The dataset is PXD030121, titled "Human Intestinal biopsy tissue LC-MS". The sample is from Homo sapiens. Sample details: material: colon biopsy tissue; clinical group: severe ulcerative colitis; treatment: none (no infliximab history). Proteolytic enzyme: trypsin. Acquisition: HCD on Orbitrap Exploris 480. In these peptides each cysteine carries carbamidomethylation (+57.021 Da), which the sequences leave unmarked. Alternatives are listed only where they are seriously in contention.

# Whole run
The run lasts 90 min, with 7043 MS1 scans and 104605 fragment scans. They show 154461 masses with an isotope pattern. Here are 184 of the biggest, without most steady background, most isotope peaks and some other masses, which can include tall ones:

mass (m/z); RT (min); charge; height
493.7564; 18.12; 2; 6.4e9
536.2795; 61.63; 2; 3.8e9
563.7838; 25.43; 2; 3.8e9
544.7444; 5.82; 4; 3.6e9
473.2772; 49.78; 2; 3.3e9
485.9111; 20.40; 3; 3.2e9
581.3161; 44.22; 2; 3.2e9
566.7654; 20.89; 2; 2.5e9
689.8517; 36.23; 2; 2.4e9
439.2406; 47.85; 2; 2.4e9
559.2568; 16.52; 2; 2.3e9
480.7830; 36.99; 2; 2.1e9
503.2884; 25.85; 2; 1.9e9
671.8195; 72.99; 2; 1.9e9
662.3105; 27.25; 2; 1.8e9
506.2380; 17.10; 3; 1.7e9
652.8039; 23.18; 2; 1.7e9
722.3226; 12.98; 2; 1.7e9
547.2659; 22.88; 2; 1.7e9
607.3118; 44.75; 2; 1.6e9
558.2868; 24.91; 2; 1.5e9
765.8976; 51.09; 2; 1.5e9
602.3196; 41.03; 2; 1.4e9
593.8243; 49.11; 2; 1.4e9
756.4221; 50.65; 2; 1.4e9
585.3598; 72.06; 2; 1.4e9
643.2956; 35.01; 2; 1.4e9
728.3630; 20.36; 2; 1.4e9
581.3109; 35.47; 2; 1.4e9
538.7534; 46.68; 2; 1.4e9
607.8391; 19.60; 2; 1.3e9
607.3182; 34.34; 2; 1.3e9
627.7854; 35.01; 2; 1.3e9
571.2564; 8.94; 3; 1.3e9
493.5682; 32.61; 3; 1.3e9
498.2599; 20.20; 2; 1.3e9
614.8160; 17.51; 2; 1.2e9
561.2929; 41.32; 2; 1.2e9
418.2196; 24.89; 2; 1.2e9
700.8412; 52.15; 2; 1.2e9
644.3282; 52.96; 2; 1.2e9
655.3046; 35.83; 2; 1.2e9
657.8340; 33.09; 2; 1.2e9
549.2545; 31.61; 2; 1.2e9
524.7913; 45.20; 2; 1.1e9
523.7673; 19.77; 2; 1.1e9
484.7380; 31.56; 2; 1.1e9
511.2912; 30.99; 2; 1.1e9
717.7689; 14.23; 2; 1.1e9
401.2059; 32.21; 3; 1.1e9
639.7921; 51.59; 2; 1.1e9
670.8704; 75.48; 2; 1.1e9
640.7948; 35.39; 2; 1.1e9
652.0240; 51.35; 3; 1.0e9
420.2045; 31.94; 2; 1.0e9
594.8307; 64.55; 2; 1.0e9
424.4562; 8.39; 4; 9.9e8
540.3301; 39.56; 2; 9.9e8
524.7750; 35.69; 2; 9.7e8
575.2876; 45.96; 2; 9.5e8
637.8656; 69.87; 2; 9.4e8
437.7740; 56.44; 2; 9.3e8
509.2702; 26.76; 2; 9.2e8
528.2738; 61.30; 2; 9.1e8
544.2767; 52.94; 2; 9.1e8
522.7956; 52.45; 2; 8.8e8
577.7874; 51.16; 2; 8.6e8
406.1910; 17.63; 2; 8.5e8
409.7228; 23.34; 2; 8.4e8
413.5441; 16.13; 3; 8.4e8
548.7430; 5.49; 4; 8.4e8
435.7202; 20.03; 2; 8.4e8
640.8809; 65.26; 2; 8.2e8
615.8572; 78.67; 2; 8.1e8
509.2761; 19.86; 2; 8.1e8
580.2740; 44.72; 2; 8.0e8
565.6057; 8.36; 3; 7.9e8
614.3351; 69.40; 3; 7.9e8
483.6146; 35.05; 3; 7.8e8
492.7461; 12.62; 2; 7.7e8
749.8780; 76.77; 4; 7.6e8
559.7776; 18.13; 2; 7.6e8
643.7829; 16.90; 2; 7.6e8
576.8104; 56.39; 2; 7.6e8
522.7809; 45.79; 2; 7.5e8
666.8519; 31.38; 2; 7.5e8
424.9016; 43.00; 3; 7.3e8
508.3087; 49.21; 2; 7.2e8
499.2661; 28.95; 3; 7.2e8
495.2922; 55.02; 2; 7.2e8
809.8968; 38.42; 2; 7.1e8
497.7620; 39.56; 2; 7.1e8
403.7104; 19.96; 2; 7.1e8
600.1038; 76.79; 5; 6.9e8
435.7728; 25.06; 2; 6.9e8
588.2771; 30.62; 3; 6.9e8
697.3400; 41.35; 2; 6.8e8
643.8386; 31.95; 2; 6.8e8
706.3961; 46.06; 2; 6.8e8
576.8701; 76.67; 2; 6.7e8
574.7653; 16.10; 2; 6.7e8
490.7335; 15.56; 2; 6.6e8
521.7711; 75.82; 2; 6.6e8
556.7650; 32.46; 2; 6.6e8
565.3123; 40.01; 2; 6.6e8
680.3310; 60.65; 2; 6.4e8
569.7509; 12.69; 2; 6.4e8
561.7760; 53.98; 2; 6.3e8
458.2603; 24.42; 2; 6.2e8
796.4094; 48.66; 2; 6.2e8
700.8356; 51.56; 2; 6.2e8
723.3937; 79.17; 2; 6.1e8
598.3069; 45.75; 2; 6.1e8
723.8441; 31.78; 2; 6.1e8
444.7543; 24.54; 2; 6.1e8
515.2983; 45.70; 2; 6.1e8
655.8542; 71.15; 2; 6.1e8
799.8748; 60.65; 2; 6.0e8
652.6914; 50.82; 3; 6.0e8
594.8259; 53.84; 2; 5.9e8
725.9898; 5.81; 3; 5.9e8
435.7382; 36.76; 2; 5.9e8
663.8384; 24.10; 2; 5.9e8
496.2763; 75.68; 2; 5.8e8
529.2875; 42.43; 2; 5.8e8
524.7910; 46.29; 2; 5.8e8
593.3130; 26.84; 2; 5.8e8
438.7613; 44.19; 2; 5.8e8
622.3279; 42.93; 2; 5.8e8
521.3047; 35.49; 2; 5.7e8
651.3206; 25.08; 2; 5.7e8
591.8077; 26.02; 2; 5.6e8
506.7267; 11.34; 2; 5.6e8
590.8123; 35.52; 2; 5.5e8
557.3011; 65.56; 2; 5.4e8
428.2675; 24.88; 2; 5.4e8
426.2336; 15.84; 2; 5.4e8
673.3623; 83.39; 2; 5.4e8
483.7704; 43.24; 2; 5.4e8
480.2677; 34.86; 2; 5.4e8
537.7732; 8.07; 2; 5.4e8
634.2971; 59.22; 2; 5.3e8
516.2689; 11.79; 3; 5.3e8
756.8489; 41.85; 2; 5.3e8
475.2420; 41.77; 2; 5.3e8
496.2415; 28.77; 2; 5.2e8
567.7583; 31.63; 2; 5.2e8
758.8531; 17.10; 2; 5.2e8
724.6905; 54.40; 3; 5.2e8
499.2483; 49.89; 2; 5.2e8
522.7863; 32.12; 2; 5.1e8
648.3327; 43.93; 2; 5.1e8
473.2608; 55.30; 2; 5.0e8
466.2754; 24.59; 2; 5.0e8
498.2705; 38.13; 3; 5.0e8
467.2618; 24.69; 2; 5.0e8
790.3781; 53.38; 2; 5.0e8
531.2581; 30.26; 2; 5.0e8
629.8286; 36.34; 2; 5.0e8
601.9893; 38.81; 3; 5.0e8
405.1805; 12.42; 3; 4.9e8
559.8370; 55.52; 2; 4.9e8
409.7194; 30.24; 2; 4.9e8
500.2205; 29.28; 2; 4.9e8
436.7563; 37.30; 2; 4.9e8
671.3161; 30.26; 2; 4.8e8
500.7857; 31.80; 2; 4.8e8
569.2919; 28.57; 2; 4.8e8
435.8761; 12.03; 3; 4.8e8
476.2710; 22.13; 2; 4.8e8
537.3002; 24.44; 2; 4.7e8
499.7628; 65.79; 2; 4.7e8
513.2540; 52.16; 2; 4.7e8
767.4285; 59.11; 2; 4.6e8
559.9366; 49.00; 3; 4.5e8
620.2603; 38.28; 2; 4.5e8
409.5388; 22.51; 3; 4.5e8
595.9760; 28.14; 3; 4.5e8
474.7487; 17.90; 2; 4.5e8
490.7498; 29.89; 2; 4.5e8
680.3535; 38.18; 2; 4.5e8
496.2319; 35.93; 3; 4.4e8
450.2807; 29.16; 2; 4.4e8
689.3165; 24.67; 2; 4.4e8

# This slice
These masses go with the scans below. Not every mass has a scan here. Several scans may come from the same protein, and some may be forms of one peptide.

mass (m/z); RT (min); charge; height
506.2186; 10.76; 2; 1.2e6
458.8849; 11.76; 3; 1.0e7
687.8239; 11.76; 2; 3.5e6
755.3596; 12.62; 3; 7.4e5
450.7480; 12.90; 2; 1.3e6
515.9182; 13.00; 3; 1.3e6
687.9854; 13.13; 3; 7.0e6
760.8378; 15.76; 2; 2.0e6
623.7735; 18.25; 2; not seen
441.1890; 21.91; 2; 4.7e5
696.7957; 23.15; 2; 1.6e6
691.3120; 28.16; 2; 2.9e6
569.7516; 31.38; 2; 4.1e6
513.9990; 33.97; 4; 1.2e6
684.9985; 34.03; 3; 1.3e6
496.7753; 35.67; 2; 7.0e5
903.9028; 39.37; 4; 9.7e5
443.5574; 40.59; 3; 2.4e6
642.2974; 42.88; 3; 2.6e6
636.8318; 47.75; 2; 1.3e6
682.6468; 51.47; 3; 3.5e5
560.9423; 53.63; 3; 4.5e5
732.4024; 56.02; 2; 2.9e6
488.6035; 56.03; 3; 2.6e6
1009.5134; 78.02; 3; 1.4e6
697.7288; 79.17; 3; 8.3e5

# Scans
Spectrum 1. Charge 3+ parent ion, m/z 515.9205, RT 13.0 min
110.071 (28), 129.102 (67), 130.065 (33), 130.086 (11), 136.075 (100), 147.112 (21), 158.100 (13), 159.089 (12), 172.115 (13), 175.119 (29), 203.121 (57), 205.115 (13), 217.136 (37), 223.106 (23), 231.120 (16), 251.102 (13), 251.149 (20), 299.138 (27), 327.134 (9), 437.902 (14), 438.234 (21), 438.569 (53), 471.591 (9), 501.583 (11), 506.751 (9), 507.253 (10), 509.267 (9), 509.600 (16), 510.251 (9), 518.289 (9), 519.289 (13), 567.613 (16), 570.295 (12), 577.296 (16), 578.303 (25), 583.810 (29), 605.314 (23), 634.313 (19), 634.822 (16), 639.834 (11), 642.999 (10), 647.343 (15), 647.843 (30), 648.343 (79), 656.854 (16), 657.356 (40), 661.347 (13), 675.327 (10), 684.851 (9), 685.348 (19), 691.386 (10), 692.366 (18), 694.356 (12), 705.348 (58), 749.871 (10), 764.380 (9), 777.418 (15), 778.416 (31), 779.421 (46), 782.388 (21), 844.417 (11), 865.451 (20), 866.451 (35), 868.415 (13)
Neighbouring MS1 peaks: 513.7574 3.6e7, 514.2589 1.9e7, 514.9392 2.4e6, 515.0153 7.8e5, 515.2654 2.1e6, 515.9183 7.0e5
Marked peaks:
| m/z | ion |
|---|---|
| 110.071 | Imm-H |
| 129.102 | y1-H2O+ |
| 130.086 | y1-NH3+ |
| 147.112 | y1+ |
| 159.089 | Imm-W |
| 510.251 | precursor-NH3+++ |
| 518.289 | y4+ |
| 605.314 | y5+ |
| 675.327 | y6-NH3+ |
| 692.366 | y6+ |
ID: KHWWTDSSAEK(carb)K
Confidence: tentative
From: Collagen alpha-1(III) chain (COL3A1, P02461), if the peptide is right

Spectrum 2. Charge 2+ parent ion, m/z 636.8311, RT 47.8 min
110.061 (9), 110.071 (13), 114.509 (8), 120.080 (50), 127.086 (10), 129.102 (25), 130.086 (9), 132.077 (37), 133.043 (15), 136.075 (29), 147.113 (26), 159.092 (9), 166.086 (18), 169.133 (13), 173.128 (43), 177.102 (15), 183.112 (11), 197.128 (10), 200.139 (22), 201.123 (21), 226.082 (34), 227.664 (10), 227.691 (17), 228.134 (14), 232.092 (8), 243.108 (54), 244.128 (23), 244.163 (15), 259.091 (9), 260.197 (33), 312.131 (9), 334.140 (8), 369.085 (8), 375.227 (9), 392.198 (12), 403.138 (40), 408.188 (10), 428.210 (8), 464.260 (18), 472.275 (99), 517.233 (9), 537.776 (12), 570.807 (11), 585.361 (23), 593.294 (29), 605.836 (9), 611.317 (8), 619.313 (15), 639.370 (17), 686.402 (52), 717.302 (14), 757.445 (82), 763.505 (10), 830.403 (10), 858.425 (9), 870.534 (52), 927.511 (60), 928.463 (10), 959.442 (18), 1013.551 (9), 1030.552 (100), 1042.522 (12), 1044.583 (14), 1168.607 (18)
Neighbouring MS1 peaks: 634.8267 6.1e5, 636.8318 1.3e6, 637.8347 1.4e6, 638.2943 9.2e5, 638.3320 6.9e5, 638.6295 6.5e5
Marked peaks:
| m/z | ion |
|---|---|
| 129.102 | y1-H2O+ |
| 130.086 | y1-NH3+ |
| 133.043 | Imm-C(cam) |
| 147.113 | y1+ |
| 226.082 | b2-NH3+ |
| 243.108 | b2+ |
| 260.197 | y2+ |
| 375.227 | y3+ |
| 403.138 | b3+ |
| 472.275 | y4+ |
| 570.807 | y10-H2O++ |
| 585.361 | y5+ |
| 686.402 | y6+ |
| 757.445 | y7+ |
| 870.534 | y8+ |
| 1030.552 | y9+ |
ID: NQCLATLPDLK
Confidence: confident
From: Telomerase protein component 1 (TEP1, Q99973)

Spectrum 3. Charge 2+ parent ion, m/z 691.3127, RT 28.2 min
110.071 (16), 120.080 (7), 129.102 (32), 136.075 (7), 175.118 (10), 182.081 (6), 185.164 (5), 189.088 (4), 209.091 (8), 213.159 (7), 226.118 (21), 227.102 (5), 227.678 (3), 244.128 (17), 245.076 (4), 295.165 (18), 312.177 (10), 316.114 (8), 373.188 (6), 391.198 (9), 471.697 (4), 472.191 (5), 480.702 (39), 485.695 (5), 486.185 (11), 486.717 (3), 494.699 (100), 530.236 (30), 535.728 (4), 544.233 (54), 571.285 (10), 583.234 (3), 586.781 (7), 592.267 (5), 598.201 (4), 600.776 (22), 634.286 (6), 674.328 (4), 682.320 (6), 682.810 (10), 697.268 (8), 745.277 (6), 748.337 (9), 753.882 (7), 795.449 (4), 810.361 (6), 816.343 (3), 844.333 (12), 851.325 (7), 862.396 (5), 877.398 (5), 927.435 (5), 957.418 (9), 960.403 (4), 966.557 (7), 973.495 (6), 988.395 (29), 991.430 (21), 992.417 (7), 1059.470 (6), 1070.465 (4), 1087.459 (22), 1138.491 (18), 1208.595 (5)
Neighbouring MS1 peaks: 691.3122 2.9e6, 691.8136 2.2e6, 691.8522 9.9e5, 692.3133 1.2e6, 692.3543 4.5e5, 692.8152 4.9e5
Marked peaks:
| m/z | ion |
|---|---|
| 110.071 | Imm-H |
| 120.080 | Imm-F |
| 136.075 | Imm-Y |
| 182.081 | y1+ |
| 185.164 | int. VL-CO |
| 213.159 | int. VL |
| 226.118 | b2-H2O+ |
| 227.102 | b2-NH3+ |
| 244.128 | b2+ |
| 295.165 | y2+ |
| 373.188 | b3-H2O+ |
| 391.198 | b3+ |
| 485.695 | b8-H2O++ |
| 486.185 | b8-NH3++ |
| 494.699 | b8++ |
| 535.728 | b9-NH3++ |
| 544.233 | b9++ |
| 592.267 | b10-NH3++ |
| 600.776 | b10++ |
| 634.286 | b5+ |
| 682.810 | precursor-NH3++ |
| 748.337 | y6+ |
| 851.325 | b7+ |
| 877.398 | y7+ |
| 960.403 | a8+ |
| 988.395 | b8+ |
| 991.430 | y8+ |
| 1059.470 | a9+ |
| 1087.459 | b9+ |
| 1138.491 | y9+ |
ID: DKFNECGHVLY
Confidence: confident
From: Heterogeneous nuclear ribonucleoprotein M (HNRNPM, P52272)

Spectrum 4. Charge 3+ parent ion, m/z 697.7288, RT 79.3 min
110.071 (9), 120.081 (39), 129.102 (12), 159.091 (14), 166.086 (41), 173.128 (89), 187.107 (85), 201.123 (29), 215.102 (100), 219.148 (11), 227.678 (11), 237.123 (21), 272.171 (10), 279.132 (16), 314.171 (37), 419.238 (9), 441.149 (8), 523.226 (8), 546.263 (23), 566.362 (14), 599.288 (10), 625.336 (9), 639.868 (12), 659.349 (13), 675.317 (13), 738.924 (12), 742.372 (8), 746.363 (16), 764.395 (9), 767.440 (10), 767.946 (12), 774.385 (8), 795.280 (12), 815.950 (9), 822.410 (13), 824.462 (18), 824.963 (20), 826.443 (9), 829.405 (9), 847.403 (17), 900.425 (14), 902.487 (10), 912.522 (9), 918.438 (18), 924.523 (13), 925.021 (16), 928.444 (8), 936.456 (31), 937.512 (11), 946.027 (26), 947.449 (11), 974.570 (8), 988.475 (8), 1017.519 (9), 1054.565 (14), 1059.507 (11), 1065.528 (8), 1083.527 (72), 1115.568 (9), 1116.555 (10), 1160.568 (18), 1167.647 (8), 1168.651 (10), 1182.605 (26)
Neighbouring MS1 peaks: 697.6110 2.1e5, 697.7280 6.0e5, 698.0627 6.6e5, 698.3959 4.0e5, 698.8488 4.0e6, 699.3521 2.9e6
Marked peaks:
| m/z | ion |
|---|---|
| 110.071 | Imm-H |
| 120.081 | Imm-F |
| 173.128 | a2+ |
| 201.123 | b2+ |
| 272.171 | y2+ |
| 419.238 | y3+ |
| 738.924 | y12++ |
| 767.440 | y13++ |
| 767.946 | y13++ 13C |
| 815.950 | y14-NH3++ |
| 824.462 | y14++ |
| 824.963 | y14++ 13C |
| 924.523 | b10+ |
| 937.512 | y17-NH3++ |
| 946.027 | y17++ |
| 1054.565 | y8+ |
| 1167.647 | y9+ |
| 1168.651 | y9+ 13C |
ID: TVSGVNGPLVILDHVK(carb)FPR
Confidence: doubtful
From: V-type proton ATPase subunit B, brain isoform (ATP6V1B2, P21281), if the peptide is right

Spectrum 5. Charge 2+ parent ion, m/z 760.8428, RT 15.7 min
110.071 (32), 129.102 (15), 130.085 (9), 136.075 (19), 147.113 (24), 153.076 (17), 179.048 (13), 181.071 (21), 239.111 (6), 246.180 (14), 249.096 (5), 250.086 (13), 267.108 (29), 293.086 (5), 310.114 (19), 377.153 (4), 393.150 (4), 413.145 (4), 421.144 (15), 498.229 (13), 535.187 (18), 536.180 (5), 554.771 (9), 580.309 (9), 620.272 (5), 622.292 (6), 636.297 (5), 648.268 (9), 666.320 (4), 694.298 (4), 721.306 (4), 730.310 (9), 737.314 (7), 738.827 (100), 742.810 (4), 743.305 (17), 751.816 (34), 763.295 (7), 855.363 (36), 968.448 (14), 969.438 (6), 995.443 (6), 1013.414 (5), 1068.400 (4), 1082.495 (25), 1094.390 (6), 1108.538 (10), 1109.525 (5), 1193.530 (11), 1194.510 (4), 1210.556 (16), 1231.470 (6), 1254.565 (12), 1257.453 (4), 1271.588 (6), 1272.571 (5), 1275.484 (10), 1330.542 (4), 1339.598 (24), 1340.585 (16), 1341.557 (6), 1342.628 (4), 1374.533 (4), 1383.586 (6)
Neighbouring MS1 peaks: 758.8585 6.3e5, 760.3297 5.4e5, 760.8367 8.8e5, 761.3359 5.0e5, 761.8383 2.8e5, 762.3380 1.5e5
Marked peaks:
| m/z | ion |
|---|---|
| 110.071 | Imm-H |
| 136.075 | Imm-Y |
| 179.048 | y1+ |
| 250.086 | y2+ |
| 413.145 | y3+ |
| 498.229 | b9++ |
| 554.771 | b10++ |
| 636.297 | b11++ |
| 666.320 | b6+ |
| 855.363 | y7+ |
| 995.443 | b9+ |
| 1108.538 | b10+ |
| 1254.565 | b11-NH3+ |
| 1271.588 | b11+ |
| 1342.628 | b12+ |
ID: KDHADVSNQLYAC
Confidence: leaning
From: V-type proton ATPase subunit B, brain isoform (ATP6V1B2, P21281), if the peptide is right

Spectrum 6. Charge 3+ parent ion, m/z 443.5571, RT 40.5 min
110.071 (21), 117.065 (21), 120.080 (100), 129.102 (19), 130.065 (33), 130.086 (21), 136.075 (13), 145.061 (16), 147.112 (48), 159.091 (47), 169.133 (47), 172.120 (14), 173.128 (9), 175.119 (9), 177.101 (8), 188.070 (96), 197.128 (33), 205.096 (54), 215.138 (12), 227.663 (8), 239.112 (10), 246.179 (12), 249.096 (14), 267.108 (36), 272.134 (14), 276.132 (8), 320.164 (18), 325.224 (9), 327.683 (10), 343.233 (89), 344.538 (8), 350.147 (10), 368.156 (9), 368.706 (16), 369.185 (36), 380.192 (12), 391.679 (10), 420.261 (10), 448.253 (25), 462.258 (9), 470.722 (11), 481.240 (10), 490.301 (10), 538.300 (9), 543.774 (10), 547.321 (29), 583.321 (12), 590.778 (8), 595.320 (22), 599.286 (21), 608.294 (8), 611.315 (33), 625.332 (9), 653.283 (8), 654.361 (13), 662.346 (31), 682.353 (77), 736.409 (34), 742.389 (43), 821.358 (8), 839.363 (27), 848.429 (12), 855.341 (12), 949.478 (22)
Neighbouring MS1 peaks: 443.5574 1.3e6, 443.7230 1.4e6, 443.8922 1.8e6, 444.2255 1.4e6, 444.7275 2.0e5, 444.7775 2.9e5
Marked peaks:
| m/z | ion |
|---|---|
| 110.071 | Imm-H |
| 120.080 | Imm-F |
| 129.102 | y1-H2O+ |
| 130.086 | y1-NH3+ |
| 147.112 | y1+ |
| 159.091 | Imm-W |
| 172.120 | y3++ |
| 215.138 | a2+ |
| 246.179 | y2+ |
| 325.224 | y3-H2O+ |
| 343.233 | y3+ |
| 350.147 | int. EHT-H2O |
| 368.156 | int. EHT |
| 380.192 | b3+ |
| 391.679 | b6++ |
| 481.240 | b4+ |
| 490.301 | y4+ |
| 543.774 | y9++ |
| 547.321 | y5+ |
| 599.286 | y10-H2O++ |
| 608.294 | y10++ |
| 662.346 | y6+ |
| 821.358 | b7-H2O+ |
| 839.363 | b7+ |
| 848.429 | y7+ |
| 949.478 | y8+ |
ID: IEHTWDGFPVK
Confidence: confident
From: UPF0462 protein C4orf33 (C4orf33, Q8N1A6)

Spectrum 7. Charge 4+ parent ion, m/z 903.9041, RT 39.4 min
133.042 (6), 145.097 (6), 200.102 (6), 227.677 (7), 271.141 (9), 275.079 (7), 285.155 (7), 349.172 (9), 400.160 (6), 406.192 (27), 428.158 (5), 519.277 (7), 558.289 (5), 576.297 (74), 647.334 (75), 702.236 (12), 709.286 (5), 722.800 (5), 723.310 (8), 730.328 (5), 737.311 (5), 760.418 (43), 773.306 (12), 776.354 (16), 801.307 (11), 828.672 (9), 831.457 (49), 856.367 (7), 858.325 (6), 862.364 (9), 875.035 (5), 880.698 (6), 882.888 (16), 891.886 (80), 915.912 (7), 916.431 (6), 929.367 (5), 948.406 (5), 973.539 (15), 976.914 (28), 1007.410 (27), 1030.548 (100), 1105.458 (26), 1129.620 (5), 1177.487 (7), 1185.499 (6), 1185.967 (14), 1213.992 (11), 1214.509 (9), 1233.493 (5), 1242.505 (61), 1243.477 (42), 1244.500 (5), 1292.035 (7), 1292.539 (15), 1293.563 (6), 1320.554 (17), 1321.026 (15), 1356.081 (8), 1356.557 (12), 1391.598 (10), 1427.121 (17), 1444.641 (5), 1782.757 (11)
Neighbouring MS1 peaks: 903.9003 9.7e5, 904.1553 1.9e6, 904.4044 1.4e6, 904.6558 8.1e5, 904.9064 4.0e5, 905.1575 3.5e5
Marked peaks: no assignments
ID: no reliable match

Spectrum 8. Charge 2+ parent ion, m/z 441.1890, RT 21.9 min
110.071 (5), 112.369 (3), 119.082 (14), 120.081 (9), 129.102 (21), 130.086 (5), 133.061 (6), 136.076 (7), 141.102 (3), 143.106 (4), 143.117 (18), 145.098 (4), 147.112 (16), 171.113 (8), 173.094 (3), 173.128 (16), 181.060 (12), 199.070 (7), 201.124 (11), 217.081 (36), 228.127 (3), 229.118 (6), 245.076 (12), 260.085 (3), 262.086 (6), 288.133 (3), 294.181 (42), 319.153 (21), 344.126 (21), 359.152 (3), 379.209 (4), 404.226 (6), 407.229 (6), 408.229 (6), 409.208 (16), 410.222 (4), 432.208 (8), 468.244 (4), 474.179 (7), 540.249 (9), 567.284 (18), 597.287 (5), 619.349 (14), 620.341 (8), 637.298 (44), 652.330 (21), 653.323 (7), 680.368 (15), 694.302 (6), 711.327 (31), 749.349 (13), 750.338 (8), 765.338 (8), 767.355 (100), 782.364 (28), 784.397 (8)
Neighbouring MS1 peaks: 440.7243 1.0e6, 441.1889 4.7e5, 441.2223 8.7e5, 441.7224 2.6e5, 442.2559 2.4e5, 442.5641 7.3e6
Marked peaks:
| m/z | ion |
|---|---|
| 120.081 | Imm-F |
| 129.102 | y1-H2O+ |
| 130.086 | y1-NH3+ |
| 147.112 | y1+ |
| 217.081 | a2+ |
| 245.076 | b2+ |
| 294.181 | y2+ |
| 319.153 | y5++ |
| 344.126 | int. PMD |
| 409.208 | y3+ |
| 540.249 | y4+ |
| 637.298 | y5+ |
ID: DEPMDFK
Confidence: confident
From: Collagen alpha-1(III) chain (COL3A1, P02461)

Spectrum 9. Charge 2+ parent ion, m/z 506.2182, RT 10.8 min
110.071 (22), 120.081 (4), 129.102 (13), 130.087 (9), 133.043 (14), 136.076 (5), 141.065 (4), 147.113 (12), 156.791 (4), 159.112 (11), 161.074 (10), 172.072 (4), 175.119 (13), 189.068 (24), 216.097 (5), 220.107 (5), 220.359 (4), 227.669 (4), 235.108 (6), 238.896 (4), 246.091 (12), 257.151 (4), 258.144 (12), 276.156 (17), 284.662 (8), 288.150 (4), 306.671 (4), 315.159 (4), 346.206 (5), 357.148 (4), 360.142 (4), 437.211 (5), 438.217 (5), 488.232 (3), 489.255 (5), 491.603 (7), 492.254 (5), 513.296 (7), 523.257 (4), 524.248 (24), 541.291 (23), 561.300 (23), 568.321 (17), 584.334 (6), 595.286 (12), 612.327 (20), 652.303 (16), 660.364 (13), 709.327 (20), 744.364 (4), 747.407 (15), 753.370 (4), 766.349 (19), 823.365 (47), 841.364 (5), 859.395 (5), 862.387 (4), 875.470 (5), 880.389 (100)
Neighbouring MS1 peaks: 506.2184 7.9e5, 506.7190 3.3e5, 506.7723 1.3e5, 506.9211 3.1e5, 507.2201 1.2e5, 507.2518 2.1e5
Marked peaks:
| m/z | ion |
|---|---|
| 120.081 | Imm-F |
| 161.074 | a2+ |
| 172.072 | int. GGG |
| 175.119 | y1+ |
| 189.068 | b2+ |
| 216.097 | int. GAS |
| 235.108 | int. SF |
| 246.091 | b3+ |
| 437.211 | y3+ |
| 524.248 | y4+ |
| 595.286 | y5+ |
| 652.303 | y6+ |
| 709.327 | y7+ |
| 766.349 | y8+ |
| 823.365 | y9+ |
| 862.387 | y10-H2O+ |
| 880.389 | y10+ |
ID: MGGGGGASFDR
Confidence: confident
From: Heterogeneous nuclear ribonucleoprotein M (HNRNPM, P52272)

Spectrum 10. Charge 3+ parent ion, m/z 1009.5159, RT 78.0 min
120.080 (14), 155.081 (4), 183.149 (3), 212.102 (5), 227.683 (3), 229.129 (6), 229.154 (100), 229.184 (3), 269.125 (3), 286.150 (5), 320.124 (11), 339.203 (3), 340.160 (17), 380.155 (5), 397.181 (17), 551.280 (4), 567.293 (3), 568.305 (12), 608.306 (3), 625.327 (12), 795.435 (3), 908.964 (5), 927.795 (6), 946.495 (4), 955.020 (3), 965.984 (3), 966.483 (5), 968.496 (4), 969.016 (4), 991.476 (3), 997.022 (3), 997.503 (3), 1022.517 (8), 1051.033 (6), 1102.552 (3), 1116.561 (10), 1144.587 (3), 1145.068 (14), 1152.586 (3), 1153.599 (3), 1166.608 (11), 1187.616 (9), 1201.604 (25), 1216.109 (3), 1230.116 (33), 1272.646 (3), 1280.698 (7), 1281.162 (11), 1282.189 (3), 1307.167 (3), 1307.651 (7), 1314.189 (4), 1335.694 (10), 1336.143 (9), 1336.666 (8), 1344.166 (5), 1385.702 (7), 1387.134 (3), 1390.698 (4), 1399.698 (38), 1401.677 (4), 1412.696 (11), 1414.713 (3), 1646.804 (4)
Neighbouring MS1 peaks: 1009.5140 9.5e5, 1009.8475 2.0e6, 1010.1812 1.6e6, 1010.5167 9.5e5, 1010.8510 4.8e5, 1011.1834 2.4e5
Marked peaks:
| m/z | ion |
|---|---|
| 120.080 | Imm-F |
| 155.081 | int. GP |
| 212.102 | int. GPG |
| 229.154 | y2+ |
| 269.125 | int. GPGG |
| 286.150 | int. ER |
| 320.124 | b3+ |
| 339.203 | y3-H2O+ |
| 340.160 | int. PGGQ |
| 551.280 | y6-NH3+ |
| 568.305 | y6+ |
| 608.306 | y7-NH3+ |
| 625.327 | y7+ |
| 795.435 | y9+ |
| 908.964 | b16++ |
| 965.984 | b18++ |
| 966.483 | y11-NH3+ |
| 1022.517 | b19++ |
| 1051.033 | b20++ |
| 1116.561 | b21++ |
| 1145.068 | b22++ |
| 1153.599 | y13+ |
| 1201.604 | b23++ |
| 1230.116 | b24++ |
| 1280.698 | y26++ |
| 1307.167 | b26++ |
| 1390.698 | b28-H2O++ |
| 1399.698 | b28++ |
| 1412.696 | b12+ |
| 1646.804 | b14+ |
ID: GDFFPPERPQQLPHGLGGIGMGLGPGGQPI
Confidence: confident
From: Heterogeneous nuclear ribonucleoprotein M (HNRNPM, P52272)

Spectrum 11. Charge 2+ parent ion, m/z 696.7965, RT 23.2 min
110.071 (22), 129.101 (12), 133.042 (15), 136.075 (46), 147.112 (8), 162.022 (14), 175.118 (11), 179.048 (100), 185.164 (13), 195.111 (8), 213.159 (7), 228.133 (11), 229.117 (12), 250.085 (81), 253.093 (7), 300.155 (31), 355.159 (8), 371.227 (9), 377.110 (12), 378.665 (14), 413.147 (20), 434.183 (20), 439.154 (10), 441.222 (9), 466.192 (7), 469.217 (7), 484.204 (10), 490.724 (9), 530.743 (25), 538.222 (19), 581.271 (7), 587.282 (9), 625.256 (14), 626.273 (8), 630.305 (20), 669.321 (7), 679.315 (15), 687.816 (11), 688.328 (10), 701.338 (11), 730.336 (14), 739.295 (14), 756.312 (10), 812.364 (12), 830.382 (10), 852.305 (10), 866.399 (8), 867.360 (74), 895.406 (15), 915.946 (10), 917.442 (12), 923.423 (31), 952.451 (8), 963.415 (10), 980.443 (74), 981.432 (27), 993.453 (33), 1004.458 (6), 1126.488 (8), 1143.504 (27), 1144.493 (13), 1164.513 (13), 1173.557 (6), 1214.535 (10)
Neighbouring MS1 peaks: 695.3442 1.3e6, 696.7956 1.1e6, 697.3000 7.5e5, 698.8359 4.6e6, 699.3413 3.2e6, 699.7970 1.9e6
Marked peaks:
| m/z | ion |
|---|---|
| 110.071 | Imm-H |
| 133.042 | Imm-C(cam) |
| 136.075 | Imm-Y |
| 179.048 | y1+ |
| 250.085 | y2+ |
| 253.093 | b2+ |
| 413.147 | y3+ |
| 434.183 | b8++ |
| 439.154 | b4+ |
| 490.724 | b9++ |
| 538.222 | b5+ |
| 625.256 | b6+ |
| 739.295 | b7+ |
| 867.360 | b8+ |
| 952.451 | a9+ |
| 963.415 | b9-NH3+ |
| 980.443 | b9+ |
| 1126.488 | b10-NH3+ |
| 1143.504 | b10+ |
| 1214.535 | b11+ |
ID: DHADVSNQLYAC
Confidence: confident
From: V-type proton ATPase subunit B, brain isoform (ATP6V1B2, P21281)

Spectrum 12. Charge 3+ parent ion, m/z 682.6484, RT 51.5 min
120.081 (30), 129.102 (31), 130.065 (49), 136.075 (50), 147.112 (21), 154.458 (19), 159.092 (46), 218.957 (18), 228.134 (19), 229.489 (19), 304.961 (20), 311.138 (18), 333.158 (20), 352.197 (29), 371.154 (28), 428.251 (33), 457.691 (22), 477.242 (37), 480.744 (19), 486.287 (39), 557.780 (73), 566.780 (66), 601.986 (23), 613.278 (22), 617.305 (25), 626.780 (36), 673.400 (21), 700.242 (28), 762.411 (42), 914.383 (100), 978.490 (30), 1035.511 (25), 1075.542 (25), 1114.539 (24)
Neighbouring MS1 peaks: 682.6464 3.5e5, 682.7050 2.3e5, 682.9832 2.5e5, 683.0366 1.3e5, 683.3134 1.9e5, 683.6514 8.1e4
Marked peaks:
| m/z | ion |
|---|---|
| 129.102 | y1-H2O+ |
| 147.112 | y1+ |
| 159.092 | Imm-W |
| 352.197 | b3+ |
| 371.154 | int. DPGT |
| 457.691 | b7++ |
| 477.242 | y4+ |
| 480.744 | y9-H2O++ |
| 557.780 | y11-H2O++ |
| 566.780 | y11++ |
| 613.278 | b5+ |
| 762.411 | y7+ |
| 914.383 | b7+ |
| 978.490 | y9+ |
| 1035.511 | y10+ |
| 1114.539 | y11-H2O+ |
ID: TLHCTWDPGTDTALGWSK
Confidence: fairly confident
From: Oncostatin-M-specific receptor subunit beta (OSMR, Q99650)

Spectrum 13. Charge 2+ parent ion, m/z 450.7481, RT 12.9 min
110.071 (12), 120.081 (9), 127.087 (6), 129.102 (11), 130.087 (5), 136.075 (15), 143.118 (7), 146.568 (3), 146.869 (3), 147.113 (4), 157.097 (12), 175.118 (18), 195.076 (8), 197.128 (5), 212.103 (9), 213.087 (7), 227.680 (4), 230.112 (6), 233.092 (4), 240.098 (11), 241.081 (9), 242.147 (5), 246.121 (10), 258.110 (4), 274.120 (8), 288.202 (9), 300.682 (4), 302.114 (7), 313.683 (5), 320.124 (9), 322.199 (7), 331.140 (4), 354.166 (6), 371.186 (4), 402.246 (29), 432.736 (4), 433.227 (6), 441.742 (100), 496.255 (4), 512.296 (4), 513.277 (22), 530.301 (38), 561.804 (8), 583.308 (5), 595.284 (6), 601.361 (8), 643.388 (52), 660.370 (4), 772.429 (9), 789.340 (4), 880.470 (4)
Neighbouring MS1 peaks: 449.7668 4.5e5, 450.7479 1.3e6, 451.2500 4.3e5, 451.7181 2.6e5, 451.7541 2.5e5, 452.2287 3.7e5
Marked peaks:
| m/z | ion |
|---|---|
| 175.118 | y1+ |
| 230.112 | a2+ |
| 240.098 | b2-H2O+ |
| 241.081 | b2-NH3+ |
| 258.110 | b2+ |
| 288.202 | y2+ |
| 313.683 | y5-NH3++ |
| 322.199 | y5++ |
| 354.166 | b3-NH3+ |
| 371.186 | b3+ |
| 402.246 | y3+ |
| 441.742 | precursor-H2O++ |
| 512.296 | y4-H2O+ |
| 513.277 | y4-NH3+ |
| 530.301 | y4+ |
| 595.284 | b5-H2O+ |
| 643.388 | y5+ |
| 772.429 | y6+ |
ID: QELQNLR
Confidence: confident
From: Syntaxin-4 (STX4, Q12846)

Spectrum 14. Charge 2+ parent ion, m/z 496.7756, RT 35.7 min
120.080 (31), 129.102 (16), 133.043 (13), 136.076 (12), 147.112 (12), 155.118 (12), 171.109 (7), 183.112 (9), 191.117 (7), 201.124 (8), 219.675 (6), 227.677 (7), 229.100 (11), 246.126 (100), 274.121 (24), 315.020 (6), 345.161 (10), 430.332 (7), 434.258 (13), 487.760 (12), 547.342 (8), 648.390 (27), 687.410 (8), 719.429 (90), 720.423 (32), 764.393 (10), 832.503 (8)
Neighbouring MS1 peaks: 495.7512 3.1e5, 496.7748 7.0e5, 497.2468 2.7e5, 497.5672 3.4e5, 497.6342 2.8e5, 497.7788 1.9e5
Marked peaks:
| m/z | ion |
|---|---|
| 129.102 | y1-H2O+ |
| 133.043 | a1+ |
| 147.112 | y1+ |
| 183.112 | int. LS-H2O |
| 201.124 | int. LS |
| 246.126 | a2+ |
| 274.121 | b2+ |
| 345.161 | b3+ |
| 434.258 | y4+ |
| 547.342 | y5+ |
| 648.390 | y6+ |
| 719.429 | y7+ |
| 832.503 | y8+ |
ID: CLATLSSLK
Confidence: confident
From: Telomerase protein component 1 (TEP1, Q99973)

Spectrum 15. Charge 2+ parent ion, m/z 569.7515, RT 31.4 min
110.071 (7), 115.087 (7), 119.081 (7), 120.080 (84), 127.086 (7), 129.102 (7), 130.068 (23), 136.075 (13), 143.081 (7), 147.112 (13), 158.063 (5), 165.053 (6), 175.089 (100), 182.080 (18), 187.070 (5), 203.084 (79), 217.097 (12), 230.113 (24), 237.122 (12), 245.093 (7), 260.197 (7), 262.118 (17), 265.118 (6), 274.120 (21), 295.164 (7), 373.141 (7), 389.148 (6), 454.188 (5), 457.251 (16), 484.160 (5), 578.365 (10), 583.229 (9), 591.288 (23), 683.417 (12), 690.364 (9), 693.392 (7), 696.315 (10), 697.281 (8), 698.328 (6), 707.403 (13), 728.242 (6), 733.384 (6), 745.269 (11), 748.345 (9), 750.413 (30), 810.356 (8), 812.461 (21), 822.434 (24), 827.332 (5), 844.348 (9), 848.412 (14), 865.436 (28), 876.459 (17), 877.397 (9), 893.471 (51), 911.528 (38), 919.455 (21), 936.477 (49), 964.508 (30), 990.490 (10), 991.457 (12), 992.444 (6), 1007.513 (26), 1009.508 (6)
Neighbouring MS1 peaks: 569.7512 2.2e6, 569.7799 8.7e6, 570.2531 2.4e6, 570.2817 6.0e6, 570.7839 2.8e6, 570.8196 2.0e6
Against scan 3, the neutral mass is about 243.12 Da lighter. Recurring here: that scan's y1+, y2+, y6+ and y7+. Moved by the same mass, divided by the ion's charge: that scan's b8+ to 745.269 (b6+ here), b8++ to 373.141 (b6++ here), b9+ to 844.348 (b7+ here).
Marked peaks:
| m/z | ion |
|---|---|
| 110.071 | Imm-H |
| 120.080 | Imm-F |
| 136.075 | Imm-Y |
| 182.080 | y1+ |
| 245.093 | b2-NH3+ |
| 262.118 | b2+ |
| 295.164 | y2+ |
| 373.141 | b6++ |
| 728.242 | b6-NH3+ |
| 745.269 | b6+ |
| 748.345 | y6+ |
| 844.348 | b7+ |
| 877.397 | y7+ |
ID: FNECGHVLY
Confidence: leaning
From: Heterogeneous nuclear ribonucleoprotein M (HNRNPM, P52272), if the peptide is right

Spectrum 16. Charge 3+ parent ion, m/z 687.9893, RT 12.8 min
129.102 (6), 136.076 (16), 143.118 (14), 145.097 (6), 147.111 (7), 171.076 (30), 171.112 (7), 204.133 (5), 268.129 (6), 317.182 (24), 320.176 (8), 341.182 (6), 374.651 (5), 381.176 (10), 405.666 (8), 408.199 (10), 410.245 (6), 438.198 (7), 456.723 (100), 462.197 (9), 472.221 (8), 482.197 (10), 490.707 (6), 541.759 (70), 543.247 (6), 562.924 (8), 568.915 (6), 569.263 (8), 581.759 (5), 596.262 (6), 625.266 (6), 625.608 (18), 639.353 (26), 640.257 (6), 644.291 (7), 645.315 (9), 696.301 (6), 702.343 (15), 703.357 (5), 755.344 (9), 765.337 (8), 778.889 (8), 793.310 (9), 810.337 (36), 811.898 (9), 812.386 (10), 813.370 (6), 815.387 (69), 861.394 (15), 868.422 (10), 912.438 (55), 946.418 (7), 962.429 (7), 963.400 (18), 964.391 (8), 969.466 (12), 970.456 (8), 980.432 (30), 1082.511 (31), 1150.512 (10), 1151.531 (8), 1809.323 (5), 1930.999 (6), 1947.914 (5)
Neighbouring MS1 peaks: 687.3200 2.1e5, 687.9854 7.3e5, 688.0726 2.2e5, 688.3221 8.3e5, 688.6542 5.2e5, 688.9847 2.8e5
Marked peaks:
| m/z | ion |
|---|---|
| 129.102 | y1-H2O+ |
| 143.118 | a2+ |
| 147.111 | y1+ |
| 171.076 | int. P(ox)G |
| 171.112 | b2+ |
| 204.133 | y2+ |
| 268.129 | int. P(ox)GP |
| 317.182 | y3+ |
| 341.182 | b4+ |
| 381.176 | int. P(ox)GPP(ox) |
| 408.199 | y9++ |
| 438.198 | int. P(ox)GPP(ox)G |
| 456.723 | y10++ |
| 541.759 | y12++ |
| 645.315 | y7+ |
| 702.343 | y8+ |
| 815.387 | y9+ |
| 861.394 | y19++ |
| 912.438 | y10+ |
| 946.418 | y21++ |
| 962.429 | b11-H2O+ |
| 963.400 | b11-NH3+ |
| 969.466 | y11+ |
| 980.432 | b11+ |
| 1082.511 | y12+ |
| 1150.512 | b13+ |
ID: GLP(ox)GPP(ox)GSNGNP(ox)GPP(ox)GPSGSP(ox)GK
Confidence: leaning
From: Collagen alpha-1(III) chain (COL3A1, P02461), if the peptide is right

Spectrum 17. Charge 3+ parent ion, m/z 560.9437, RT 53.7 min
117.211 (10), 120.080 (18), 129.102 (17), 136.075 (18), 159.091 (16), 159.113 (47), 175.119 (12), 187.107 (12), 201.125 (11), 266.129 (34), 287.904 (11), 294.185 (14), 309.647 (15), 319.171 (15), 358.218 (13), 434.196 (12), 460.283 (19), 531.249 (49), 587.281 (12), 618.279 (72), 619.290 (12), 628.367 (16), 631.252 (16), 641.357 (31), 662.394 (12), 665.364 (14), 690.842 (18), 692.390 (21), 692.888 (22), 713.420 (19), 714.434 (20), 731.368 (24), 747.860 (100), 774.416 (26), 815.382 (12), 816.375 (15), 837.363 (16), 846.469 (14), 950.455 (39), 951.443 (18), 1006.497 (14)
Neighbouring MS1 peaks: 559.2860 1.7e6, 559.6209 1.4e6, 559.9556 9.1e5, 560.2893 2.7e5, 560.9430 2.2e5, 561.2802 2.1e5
Marked peaks:
| m/z | ion |
|---|---|
| 159.113 | a2+ |
| 175.119 | y1+ |
| 187.107 | b2+ |
| 201.125 | int. SL |
| 266.129 | y5++ |
| 309.647 | y6++ |
| 319.171 | y3+ |
| 434.196 | y4+ |
| 531.249 | y5+ |
| 618.279 | y6+ |
| 690.842 | y13++ |
| 731.368 | y7+ |
| 747.860 | y14++ |
| 837.363 | b8+ |
| 950.455 | b9+ |
ID: SVNGQIESLISPDGSR and a sodium ion in place of a proton (+21.982 Da), position not fixed by the fragments
Confidence: fairly confident
From: Collagen alpha-1(III) chain (COL3A1, P02461)

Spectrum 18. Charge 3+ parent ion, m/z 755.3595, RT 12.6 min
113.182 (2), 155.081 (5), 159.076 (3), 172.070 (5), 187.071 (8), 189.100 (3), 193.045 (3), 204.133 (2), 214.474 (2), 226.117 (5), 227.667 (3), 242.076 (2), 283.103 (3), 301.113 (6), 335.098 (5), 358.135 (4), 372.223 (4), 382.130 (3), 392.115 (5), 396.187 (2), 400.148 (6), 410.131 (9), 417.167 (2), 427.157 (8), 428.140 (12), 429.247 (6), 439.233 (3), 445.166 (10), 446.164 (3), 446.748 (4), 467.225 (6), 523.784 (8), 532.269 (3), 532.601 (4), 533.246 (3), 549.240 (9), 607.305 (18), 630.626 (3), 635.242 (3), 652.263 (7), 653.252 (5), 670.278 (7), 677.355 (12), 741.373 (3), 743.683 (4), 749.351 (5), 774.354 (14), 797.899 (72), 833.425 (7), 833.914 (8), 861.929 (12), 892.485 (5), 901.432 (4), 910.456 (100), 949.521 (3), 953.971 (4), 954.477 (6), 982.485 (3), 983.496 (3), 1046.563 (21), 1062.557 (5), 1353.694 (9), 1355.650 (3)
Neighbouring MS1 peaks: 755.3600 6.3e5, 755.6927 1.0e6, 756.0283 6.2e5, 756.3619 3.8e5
Marked peaks:
| m/z | ion |
|---|---|
| 155.081 | int. PG |
| 159.076 | a2+ |
| 172.070 | int. NG |
| 187.071 | b2+ |
| 204.133 | y2+ |
| 226.117 | int. PGA |
| 283.103 | b3-H2O+ |
| 301.113 | b3+ |
| 358.135 | b4+ |
| 372.223 | y4+ |
| 396.187 | int. PGAP(ox)G |
| 427.157 | b5-H2O+ |
| 428.140 | b5-NH3+ |
| 429.247 | y5+ |
| 445.166 | b5+ |
| 446.748 | y10++ |
| 467.225 | int. PGAP(ox)GA |
| 523.784 | y12++ |
| 549.240 | int. P(ox)GAP(ox)GH |
| 652.263 | b8-H2O+ |
| 653.252 | b8-NH3+ |
| 670.278 | b8+ |
| 677.355 | y15++ |
| 741.373 | y17++ |
| 749.351 | precursor-H2O+++ |
| 797.899 | y18++ |
| 833.425 | y19++ |
| 861.929 | y20++ |
| 892.485 | y10+ |
| 910.456 | y21++ |
| 953.971 | y22++ |
| 954.477 | y22++ 13C |
| 982.485 | y23++ |
| 1046.563 | y12+ |
| 1353.694 | y15+ |
ID: GENGSPGAP(ox)GAP(ox)GHPGPP(ox)GPVGPAGK
Confidence: leaning
From: Collagen alpha-1(III) chain (COL3A1, P02461), if the peptide is right

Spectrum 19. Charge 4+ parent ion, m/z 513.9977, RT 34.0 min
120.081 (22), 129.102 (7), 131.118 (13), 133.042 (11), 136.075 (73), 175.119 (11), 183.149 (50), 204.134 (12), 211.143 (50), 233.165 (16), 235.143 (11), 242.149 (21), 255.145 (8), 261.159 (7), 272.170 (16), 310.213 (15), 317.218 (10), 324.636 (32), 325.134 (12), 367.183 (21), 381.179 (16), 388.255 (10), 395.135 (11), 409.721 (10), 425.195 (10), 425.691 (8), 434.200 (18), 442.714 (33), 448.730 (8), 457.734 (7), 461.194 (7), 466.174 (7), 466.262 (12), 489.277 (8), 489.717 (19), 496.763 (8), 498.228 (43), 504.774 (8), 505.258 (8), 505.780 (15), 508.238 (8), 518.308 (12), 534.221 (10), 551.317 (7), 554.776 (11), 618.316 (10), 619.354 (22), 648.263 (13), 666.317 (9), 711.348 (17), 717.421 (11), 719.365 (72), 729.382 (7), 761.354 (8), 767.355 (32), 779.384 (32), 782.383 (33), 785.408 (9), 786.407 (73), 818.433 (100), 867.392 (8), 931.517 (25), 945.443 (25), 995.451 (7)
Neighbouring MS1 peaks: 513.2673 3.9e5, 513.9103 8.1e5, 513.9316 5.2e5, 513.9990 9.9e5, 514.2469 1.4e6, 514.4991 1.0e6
Marked peaks:
| m/z | ion |
|---|---|
| 129.102 | y1-H2O+ |
| 133.042 | Imm-C(cam) |
| 136.075 | Imm-Y |
| 204.134 | y2+ |
| 242.149 | int. AIG |
| 317.218 | y3+ |
| 388.255 | y4+ |
| 395.135 | int. YAC |
| 425.195 | b8-H2O++ |
| 425.691 | b8-NH3++ |
| 434.200 | b8++ |
| 466.174 | int. ACYA |
| 489.717 | b9-NH3++ |
| 498.228 | b9++ |
| 551.317 | y5+ |
| 554.776 | b10++ |
| 666.317 | b6+ |
| 711.348 | y6+ |
| 782.383 | y7+ |
| 867.392 | b8+ |
| 945.443 | y8+ |
| 995.451 | b9+ |
ID: KDHADVSNQLYACYAIGK
Confidence: confident
From: V-type proton ATPase subunit B, brain isoform (ATP6V1B2, P21281)

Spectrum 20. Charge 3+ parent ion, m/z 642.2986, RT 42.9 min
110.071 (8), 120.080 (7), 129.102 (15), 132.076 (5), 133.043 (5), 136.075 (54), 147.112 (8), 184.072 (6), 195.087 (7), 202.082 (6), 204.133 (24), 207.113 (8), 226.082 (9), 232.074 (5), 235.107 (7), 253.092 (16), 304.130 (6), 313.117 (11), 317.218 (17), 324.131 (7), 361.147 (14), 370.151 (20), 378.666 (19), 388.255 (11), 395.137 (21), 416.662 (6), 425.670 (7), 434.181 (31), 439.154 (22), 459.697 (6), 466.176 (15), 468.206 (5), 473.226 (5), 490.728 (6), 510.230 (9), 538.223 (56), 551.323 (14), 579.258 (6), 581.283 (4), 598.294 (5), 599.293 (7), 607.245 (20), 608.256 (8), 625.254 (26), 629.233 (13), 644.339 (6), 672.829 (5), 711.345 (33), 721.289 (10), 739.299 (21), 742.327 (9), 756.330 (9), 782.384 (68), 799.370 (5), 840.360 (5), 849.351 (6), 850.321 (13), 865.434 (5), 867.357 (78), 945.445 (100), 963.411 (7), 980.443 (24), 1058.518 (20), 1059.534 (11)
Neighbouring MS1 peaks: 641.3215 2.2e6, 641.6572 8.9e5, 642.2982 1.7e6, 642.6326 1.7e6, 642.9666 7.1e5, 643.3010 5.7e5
Against scan 19, this peptide measures about 128.09 Da lighter. The peaks in common include that scan's y2+, y3+, y4+, y5+, y6+, y7+ and y8+. Moved by the same mass, divided by the ion's charge: scan 19's b6+ to 538.223 (b5+ here), b8+ to 739.299 (b7+ here), b8++ to 370.151 (b7++ here), b9+ to 867.357 (b8+ here), b9++ to 434.181 (b8++ here).
Marked peaks:
| m/z | ion |
|---|---|
| 110.071 | Imm-H |
| 129.102 | y1-H2O+ |
| 133.043 | Imm-C(cam) |
| 136.075 | Imm-Y |
| 147.112 | y1+ |
| 184.072 | int. SN-H2O |
| 202.082 | int. SN |
| 204.133 | y2+ |
| 207.113 | int. YA-CO |
| 232.074 | int. AC |
| 235.107 | int. YA |
| 253.092 | b2+ |
| 304.130 | b6-H2O++ |
| 317.218 | y3+ |
| 324.131 | b3+ |
| 361.147 | b7-H2O++ |
| 370.151 | b7++ |
| 388.255 | y4+ |
| 395.137 | int. YAC |
| 425.670 | b8-NH3++ |
| 434.181 | b8++ |
| 439.154 | b4+ |
| 466.176 | int. ACYA |
| 473.226 | y8++ |
| 490.728 | b9++ |
| 510.230 | a5+ |
| 538.223 | b5+ |
| 551.323 | y5+ |
| 607.245 | b6-H2O+ |
| 625.254 | b6+ |
| 711.345 | y6+ |
| 721.289 | b7-H2O+ |
| 739.299 | b7+ |
| 782.384 | y7+ |
| 849.351 | b8-H2O+ |
| 850.321 | b8-NH3+ |
| 867.357 | b8+ |
| 945.445 | y8+ |
| 963.411 | b9-NH3+ |
| 980.443 | b9+ |
| 1058.518 | y9+ |
ID: DHADVSNQLYACYAIGK
Confidence: confident
From: V-type proton ATPase subunit B, brain isoform (ATP6V1B2, P21281)

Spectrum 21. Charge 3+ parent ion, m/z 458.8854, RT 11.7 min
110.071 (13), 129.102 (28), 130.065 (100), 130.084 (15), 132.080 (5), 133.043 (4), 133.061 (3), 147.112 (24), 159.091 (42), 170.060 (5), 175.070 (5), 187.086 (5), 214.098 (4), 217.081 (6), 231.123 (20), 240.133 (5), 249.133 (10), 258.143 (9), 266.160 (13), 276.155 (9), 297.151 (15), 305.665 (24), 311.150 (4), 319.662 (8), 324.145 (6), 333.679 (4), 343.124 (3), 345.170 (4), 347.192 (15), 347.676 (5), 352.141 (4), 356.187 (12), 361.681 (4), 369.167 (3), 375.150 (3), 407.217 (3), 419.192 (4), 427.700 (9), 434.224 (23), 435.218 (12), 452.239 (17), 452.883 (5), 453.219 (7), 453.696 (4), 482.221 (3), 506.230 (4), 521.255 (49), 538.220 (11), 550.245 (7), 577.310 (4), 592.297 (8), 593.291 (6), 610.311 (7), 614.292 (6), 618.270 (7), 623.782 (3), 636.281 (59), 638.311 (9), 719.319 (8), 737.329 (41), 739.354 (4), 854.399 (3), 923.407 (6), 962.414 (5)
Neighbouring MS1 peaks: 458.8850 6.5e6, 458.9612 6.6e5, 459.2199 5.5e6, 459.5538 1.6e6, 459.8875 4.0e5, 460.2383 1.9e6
Marked peaks:
| m/z | ion |
|---|---|
| 110.071 | Imm-H |
| 129.102 | y1-H2O+ |
| 130.084 | y1-NH3+ |
| 147.112 | y1+ |
| 159.091 | Imm-W |
| 175.070 | int. SS |
| 217.081 | int. TD |
| 249.133 | b2-NH3+ |
| 258.143 | y2-H2O+ |
| 266.160 | b2+ |
| 276.155 | y2+ |
| 311.150 | b4-NH3++ |
| 319.662 | b4++ |
| 324.145 | int. HW |
| 347.192 | y3+ |
| 369.167 | y7++ |
| 375.150 | int. SSAE |
| 427.700 | b6++ |
| 434.224 | y4+ |
| 452.239 | b3+ |
| 452.883 | precursor-H2O+++ |
| 453.219 | precursor-H2O+++ 13C |
| 453.696 | y8-NH3++ |
| 521.255 | y5+ |
| 550.245 | b9++ |
| 618.270 | y6-H2O+ |
| 623.782 | y10++ |
| 636.281 | y6+ |
| 719.319 | y7-H2O+ |
| 737.329 | y7+ |
| 854.399 | b6+ |
| 923.407 | y8+ |
ID: KHWWTDSSAEK
Confidence: confident
From: Collagen alpha-1(III) chain (COL3A1, P02461)

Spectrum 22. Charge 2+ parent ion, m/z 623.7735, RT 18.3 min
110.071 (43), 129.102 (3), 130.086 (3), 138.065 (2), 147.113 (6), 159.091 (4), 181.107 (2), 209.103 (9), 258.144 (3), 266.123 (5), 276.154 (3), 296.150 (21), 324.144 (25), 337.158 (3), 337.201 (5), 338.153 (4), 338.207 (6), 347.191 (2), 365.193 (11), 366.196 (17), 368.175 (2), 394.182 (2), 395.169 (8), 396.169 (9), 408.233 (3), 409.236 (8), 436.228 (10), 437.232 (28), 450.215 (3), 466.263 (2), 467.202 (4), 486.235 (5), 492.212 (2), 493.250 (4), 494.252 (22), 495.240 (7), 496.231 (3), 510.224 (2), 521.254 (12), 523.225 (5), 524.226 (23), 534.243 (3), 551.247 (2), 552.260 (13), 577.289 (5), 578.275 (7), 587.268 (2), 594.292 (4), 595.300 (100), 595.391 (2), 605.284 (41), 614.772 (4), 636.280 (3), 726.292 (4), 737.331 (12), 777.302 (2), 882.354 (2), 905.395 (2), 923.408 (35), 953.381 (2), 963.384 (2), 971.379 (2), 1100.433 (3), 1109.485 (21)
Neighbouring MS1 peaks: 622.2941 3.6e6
Compared with scan 21, this peptide measures about 128.10 Da lighter. Recurring here: scan 21's y1+, y2+, y3+, y5+, y6+, y7+ and y8+. Moved by the same mass: that scan's b3+ to 324.144 (b2+ here), b6+ to 726.292 (b5+ here).
Marked peaks:
| m/z | ion |
|---|---|
| 110.071 | Imm-H |
| 129.102 | y1-H2O+ |
| 130.086 | y1-NH3+ |
| 147.113 | y1+ |
| 159.091 | Imm-W |
| 258.144 | y2-H2O+ |
| 276.154 | y2+ |
| 296.150 | a2+ |
| 324.144 | b2+ |
| 347.191 | y3+ |
| 492.212 | b3-H2O+ |
| 510.224 | b3+ |
| 521.254 | y5+ |
| 614.772 | precursor-H2O++ |
| 636.280 | y6+ |
| 726.292 | b5+ |
| 737.331 | y7+ |
| 882.354 | b7-H2O+ |
| 905.395 | y8-H2O+ |
| 923.408 | y8+ |
| 953.381 | b8-H2O+ |
| 1100.433 | b9+ |
| 1109.485 | y9+ |
ID: HWWTDSSAEK
Confidence: confident
From: Collagen alpha-1(III) chain (COL3A1, P02461)

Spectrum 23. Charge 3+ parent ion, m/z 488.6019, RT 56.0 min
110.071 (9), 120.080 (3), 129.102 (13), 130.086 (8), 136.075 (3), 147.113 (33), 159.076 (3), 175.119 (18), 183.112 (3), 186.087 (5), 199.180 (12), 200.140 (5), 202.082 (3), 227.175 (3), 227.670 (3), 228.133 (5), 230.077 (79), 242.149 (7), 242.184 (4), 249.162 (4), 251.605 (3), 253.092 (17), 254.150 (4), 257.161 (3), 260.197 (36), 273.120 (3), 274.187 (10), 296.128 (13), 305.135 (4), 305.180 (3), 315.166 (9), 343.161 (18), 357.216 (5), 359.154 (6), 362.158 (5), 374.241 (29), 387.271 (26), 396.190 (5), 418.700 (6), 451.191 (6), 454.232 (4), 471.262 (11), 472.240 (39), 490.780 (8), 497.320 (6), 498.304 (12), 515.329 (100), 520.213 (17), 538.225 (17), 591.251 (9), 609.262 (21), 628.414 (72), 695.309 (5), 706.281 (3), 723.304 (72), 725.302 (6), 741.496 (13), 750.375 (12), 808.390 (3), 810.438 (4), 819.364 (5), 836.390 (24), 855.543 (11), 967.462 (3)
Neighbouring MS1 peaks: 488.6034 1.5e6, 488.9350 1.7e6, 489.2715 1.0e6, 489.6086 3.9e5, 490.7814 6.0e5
Marked peaks:
| m/z | ion |
|---|---|
| 110.071 | Imm-H |
| 159.076 | int. SA |
| 175.119 | y1+ |
| 186.087 | int. AN |
| 199.180 | int. LL-CO |
| 200.140 | int. NL-CO |
| 227.175 | int. LL |
| 228.133 | int. NL |
| 242.149 | int. LQ |
| 253.092 | b2+ |
| 257.161 | y2-NH3+ |
| 273.120 | int. SAN |
| 274.187 | y2+ |
| 296.128 | b6-H2O++ |
| 305.135 | b6++ |
| 362.158 | b7++ |
| 387.271 | y3+ |
| 418.700 | b8++ |
| 451.191 | b4+ |
| 497.320 | y4-H2O+ |
| 498.304 | y4-NH3+ |
| 515.329 | y4+ |
| 520.213 | b5-H2O+ |
| 538.225 | b5+ |
| 591.251 | b6-H2O+ |
| 609.262 | b6+ |
| 628.414 | y5+ |
| 695.309 | a7+ |
| 706.281 | b7-NH3+ |
| 723.304 | b7+ |
| 741.496 | y6+ |
| 808.390 | a8+ |
| 819.364 | b8-NH3+ |
| 836.390 | b8+ |
| 855.543 | y7+ |
ID: HDPTSANLLQLVR
Confidence: confident
From: Serine/threonine-protein kinase D2 (PRKD2, Q9BZL6)

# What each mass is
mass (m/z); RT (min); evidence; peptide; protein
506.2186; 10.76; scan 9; MGGGGGASFDR; HNRNPM
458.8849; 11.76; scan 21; KHWWTDSSAEK; COL3A1
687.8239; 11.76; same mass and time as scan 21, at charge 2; KHWWTDSSAEK; COL3A1
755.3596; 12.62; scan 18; GENGSPGAP(ox)GAP(ox)GHPGPP(ox)GPVGPAGK (uncertain); COL3A1, if the peptide is right
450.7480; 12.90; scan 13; QELQNLR; STX4
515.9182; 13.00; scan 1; KHWWTDSSAEK(carb)K (only a guess); COL3A1, if the peptide is right
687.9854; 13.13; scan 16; GLP(ox)GPP(ox)GSNGNP(ox)GPP(ox)GPSGSP(ox)GK (uncertain); COL3A1, if the peptide is right
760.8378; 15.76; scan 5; KDHADVSNQLYAC (uncertain); ATP6V1B2, if the peptide is right
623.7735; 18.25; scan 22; HWWTDSSAEK; COL3A1
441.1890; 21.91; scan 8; DEPMDFK; COL3A1
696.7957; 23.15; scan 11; DHADVSNQLYAC; ATP6V1B2
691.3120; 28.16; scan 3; DKFNECGHVLY; HNRNPM
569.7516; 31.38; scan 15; FNECGHVLY (uncertain); HNRNPM, if the peptide is right
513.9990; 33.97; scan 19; KDHADVSNQLYACYAIGK; ATP6V1B2
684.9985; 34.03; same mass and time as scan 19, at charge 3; KDHADVSNQLYACYAIGK; ATP6V1B2
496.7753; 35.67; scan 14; CLATLSSLK; TEP1
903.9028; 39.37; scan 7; unlabelled; -
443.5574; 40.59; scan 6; IEHTWDGFPVK; C4orf33
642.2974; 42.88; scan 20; DHADVSNQLYACYAIGK; ATP6V1B2
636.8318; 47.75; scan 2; NQCLATLPDLK; TEP1
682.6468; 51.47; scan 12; TLHCTWDPGTDTALGWSK; OSMR
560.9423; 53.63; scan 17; SVNGQIESLISPDGSR, carrying a sodium ion in place of a proton (+21.982 Da) at an undetermined site; COL3A1
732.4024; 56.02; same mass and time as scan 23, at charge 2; HDPTSANLLQLVR; PRKD2
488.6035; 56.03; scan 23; HDPTSANLLQLVR; PRKD2
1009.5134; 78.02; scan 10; GDFFPPERPQQLPHGLGGIGMGLGPGGQPI; HNRNPM
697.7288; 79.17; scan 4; TVSGVNGPLVILDHVK(carb)FPR (only a guess); ATP6V1B2, if the peptide is right

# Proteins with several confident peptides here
- Scans 2 and 14: 2 peptides of Telomerase protein component 1 (TEP1, Q99973). These scans cover residues 49-59 and 111-119 of its 2627 residues.
- Scans 3, 9 and 10: 3 peptides of Heterogeneous nuclear ribonucleoprotein M (HNRNPM, P52272). These scans cover residues 286-315, 611-621 and 671-681 of its 730 residues. Scan 15 may belong here too.
- Scans 8, 17, 21 and 22: 4 peptides of Collagen alpha-1(III) chain (COL3A1, P02461). These scans cover residues 1222-1228, 1240-1255 and 1313-1323 of its 1466 residues. Scans 1, 16 and 18 may belong here too.
- Scans 11, 19 and 20: 3 peptides of V-type proton ATPase subunit B, brain isoform (ATP6V1B2, P21281). These scans cover residues 413-430 of its 511 residues. Scans 4 and 5 may belong here too.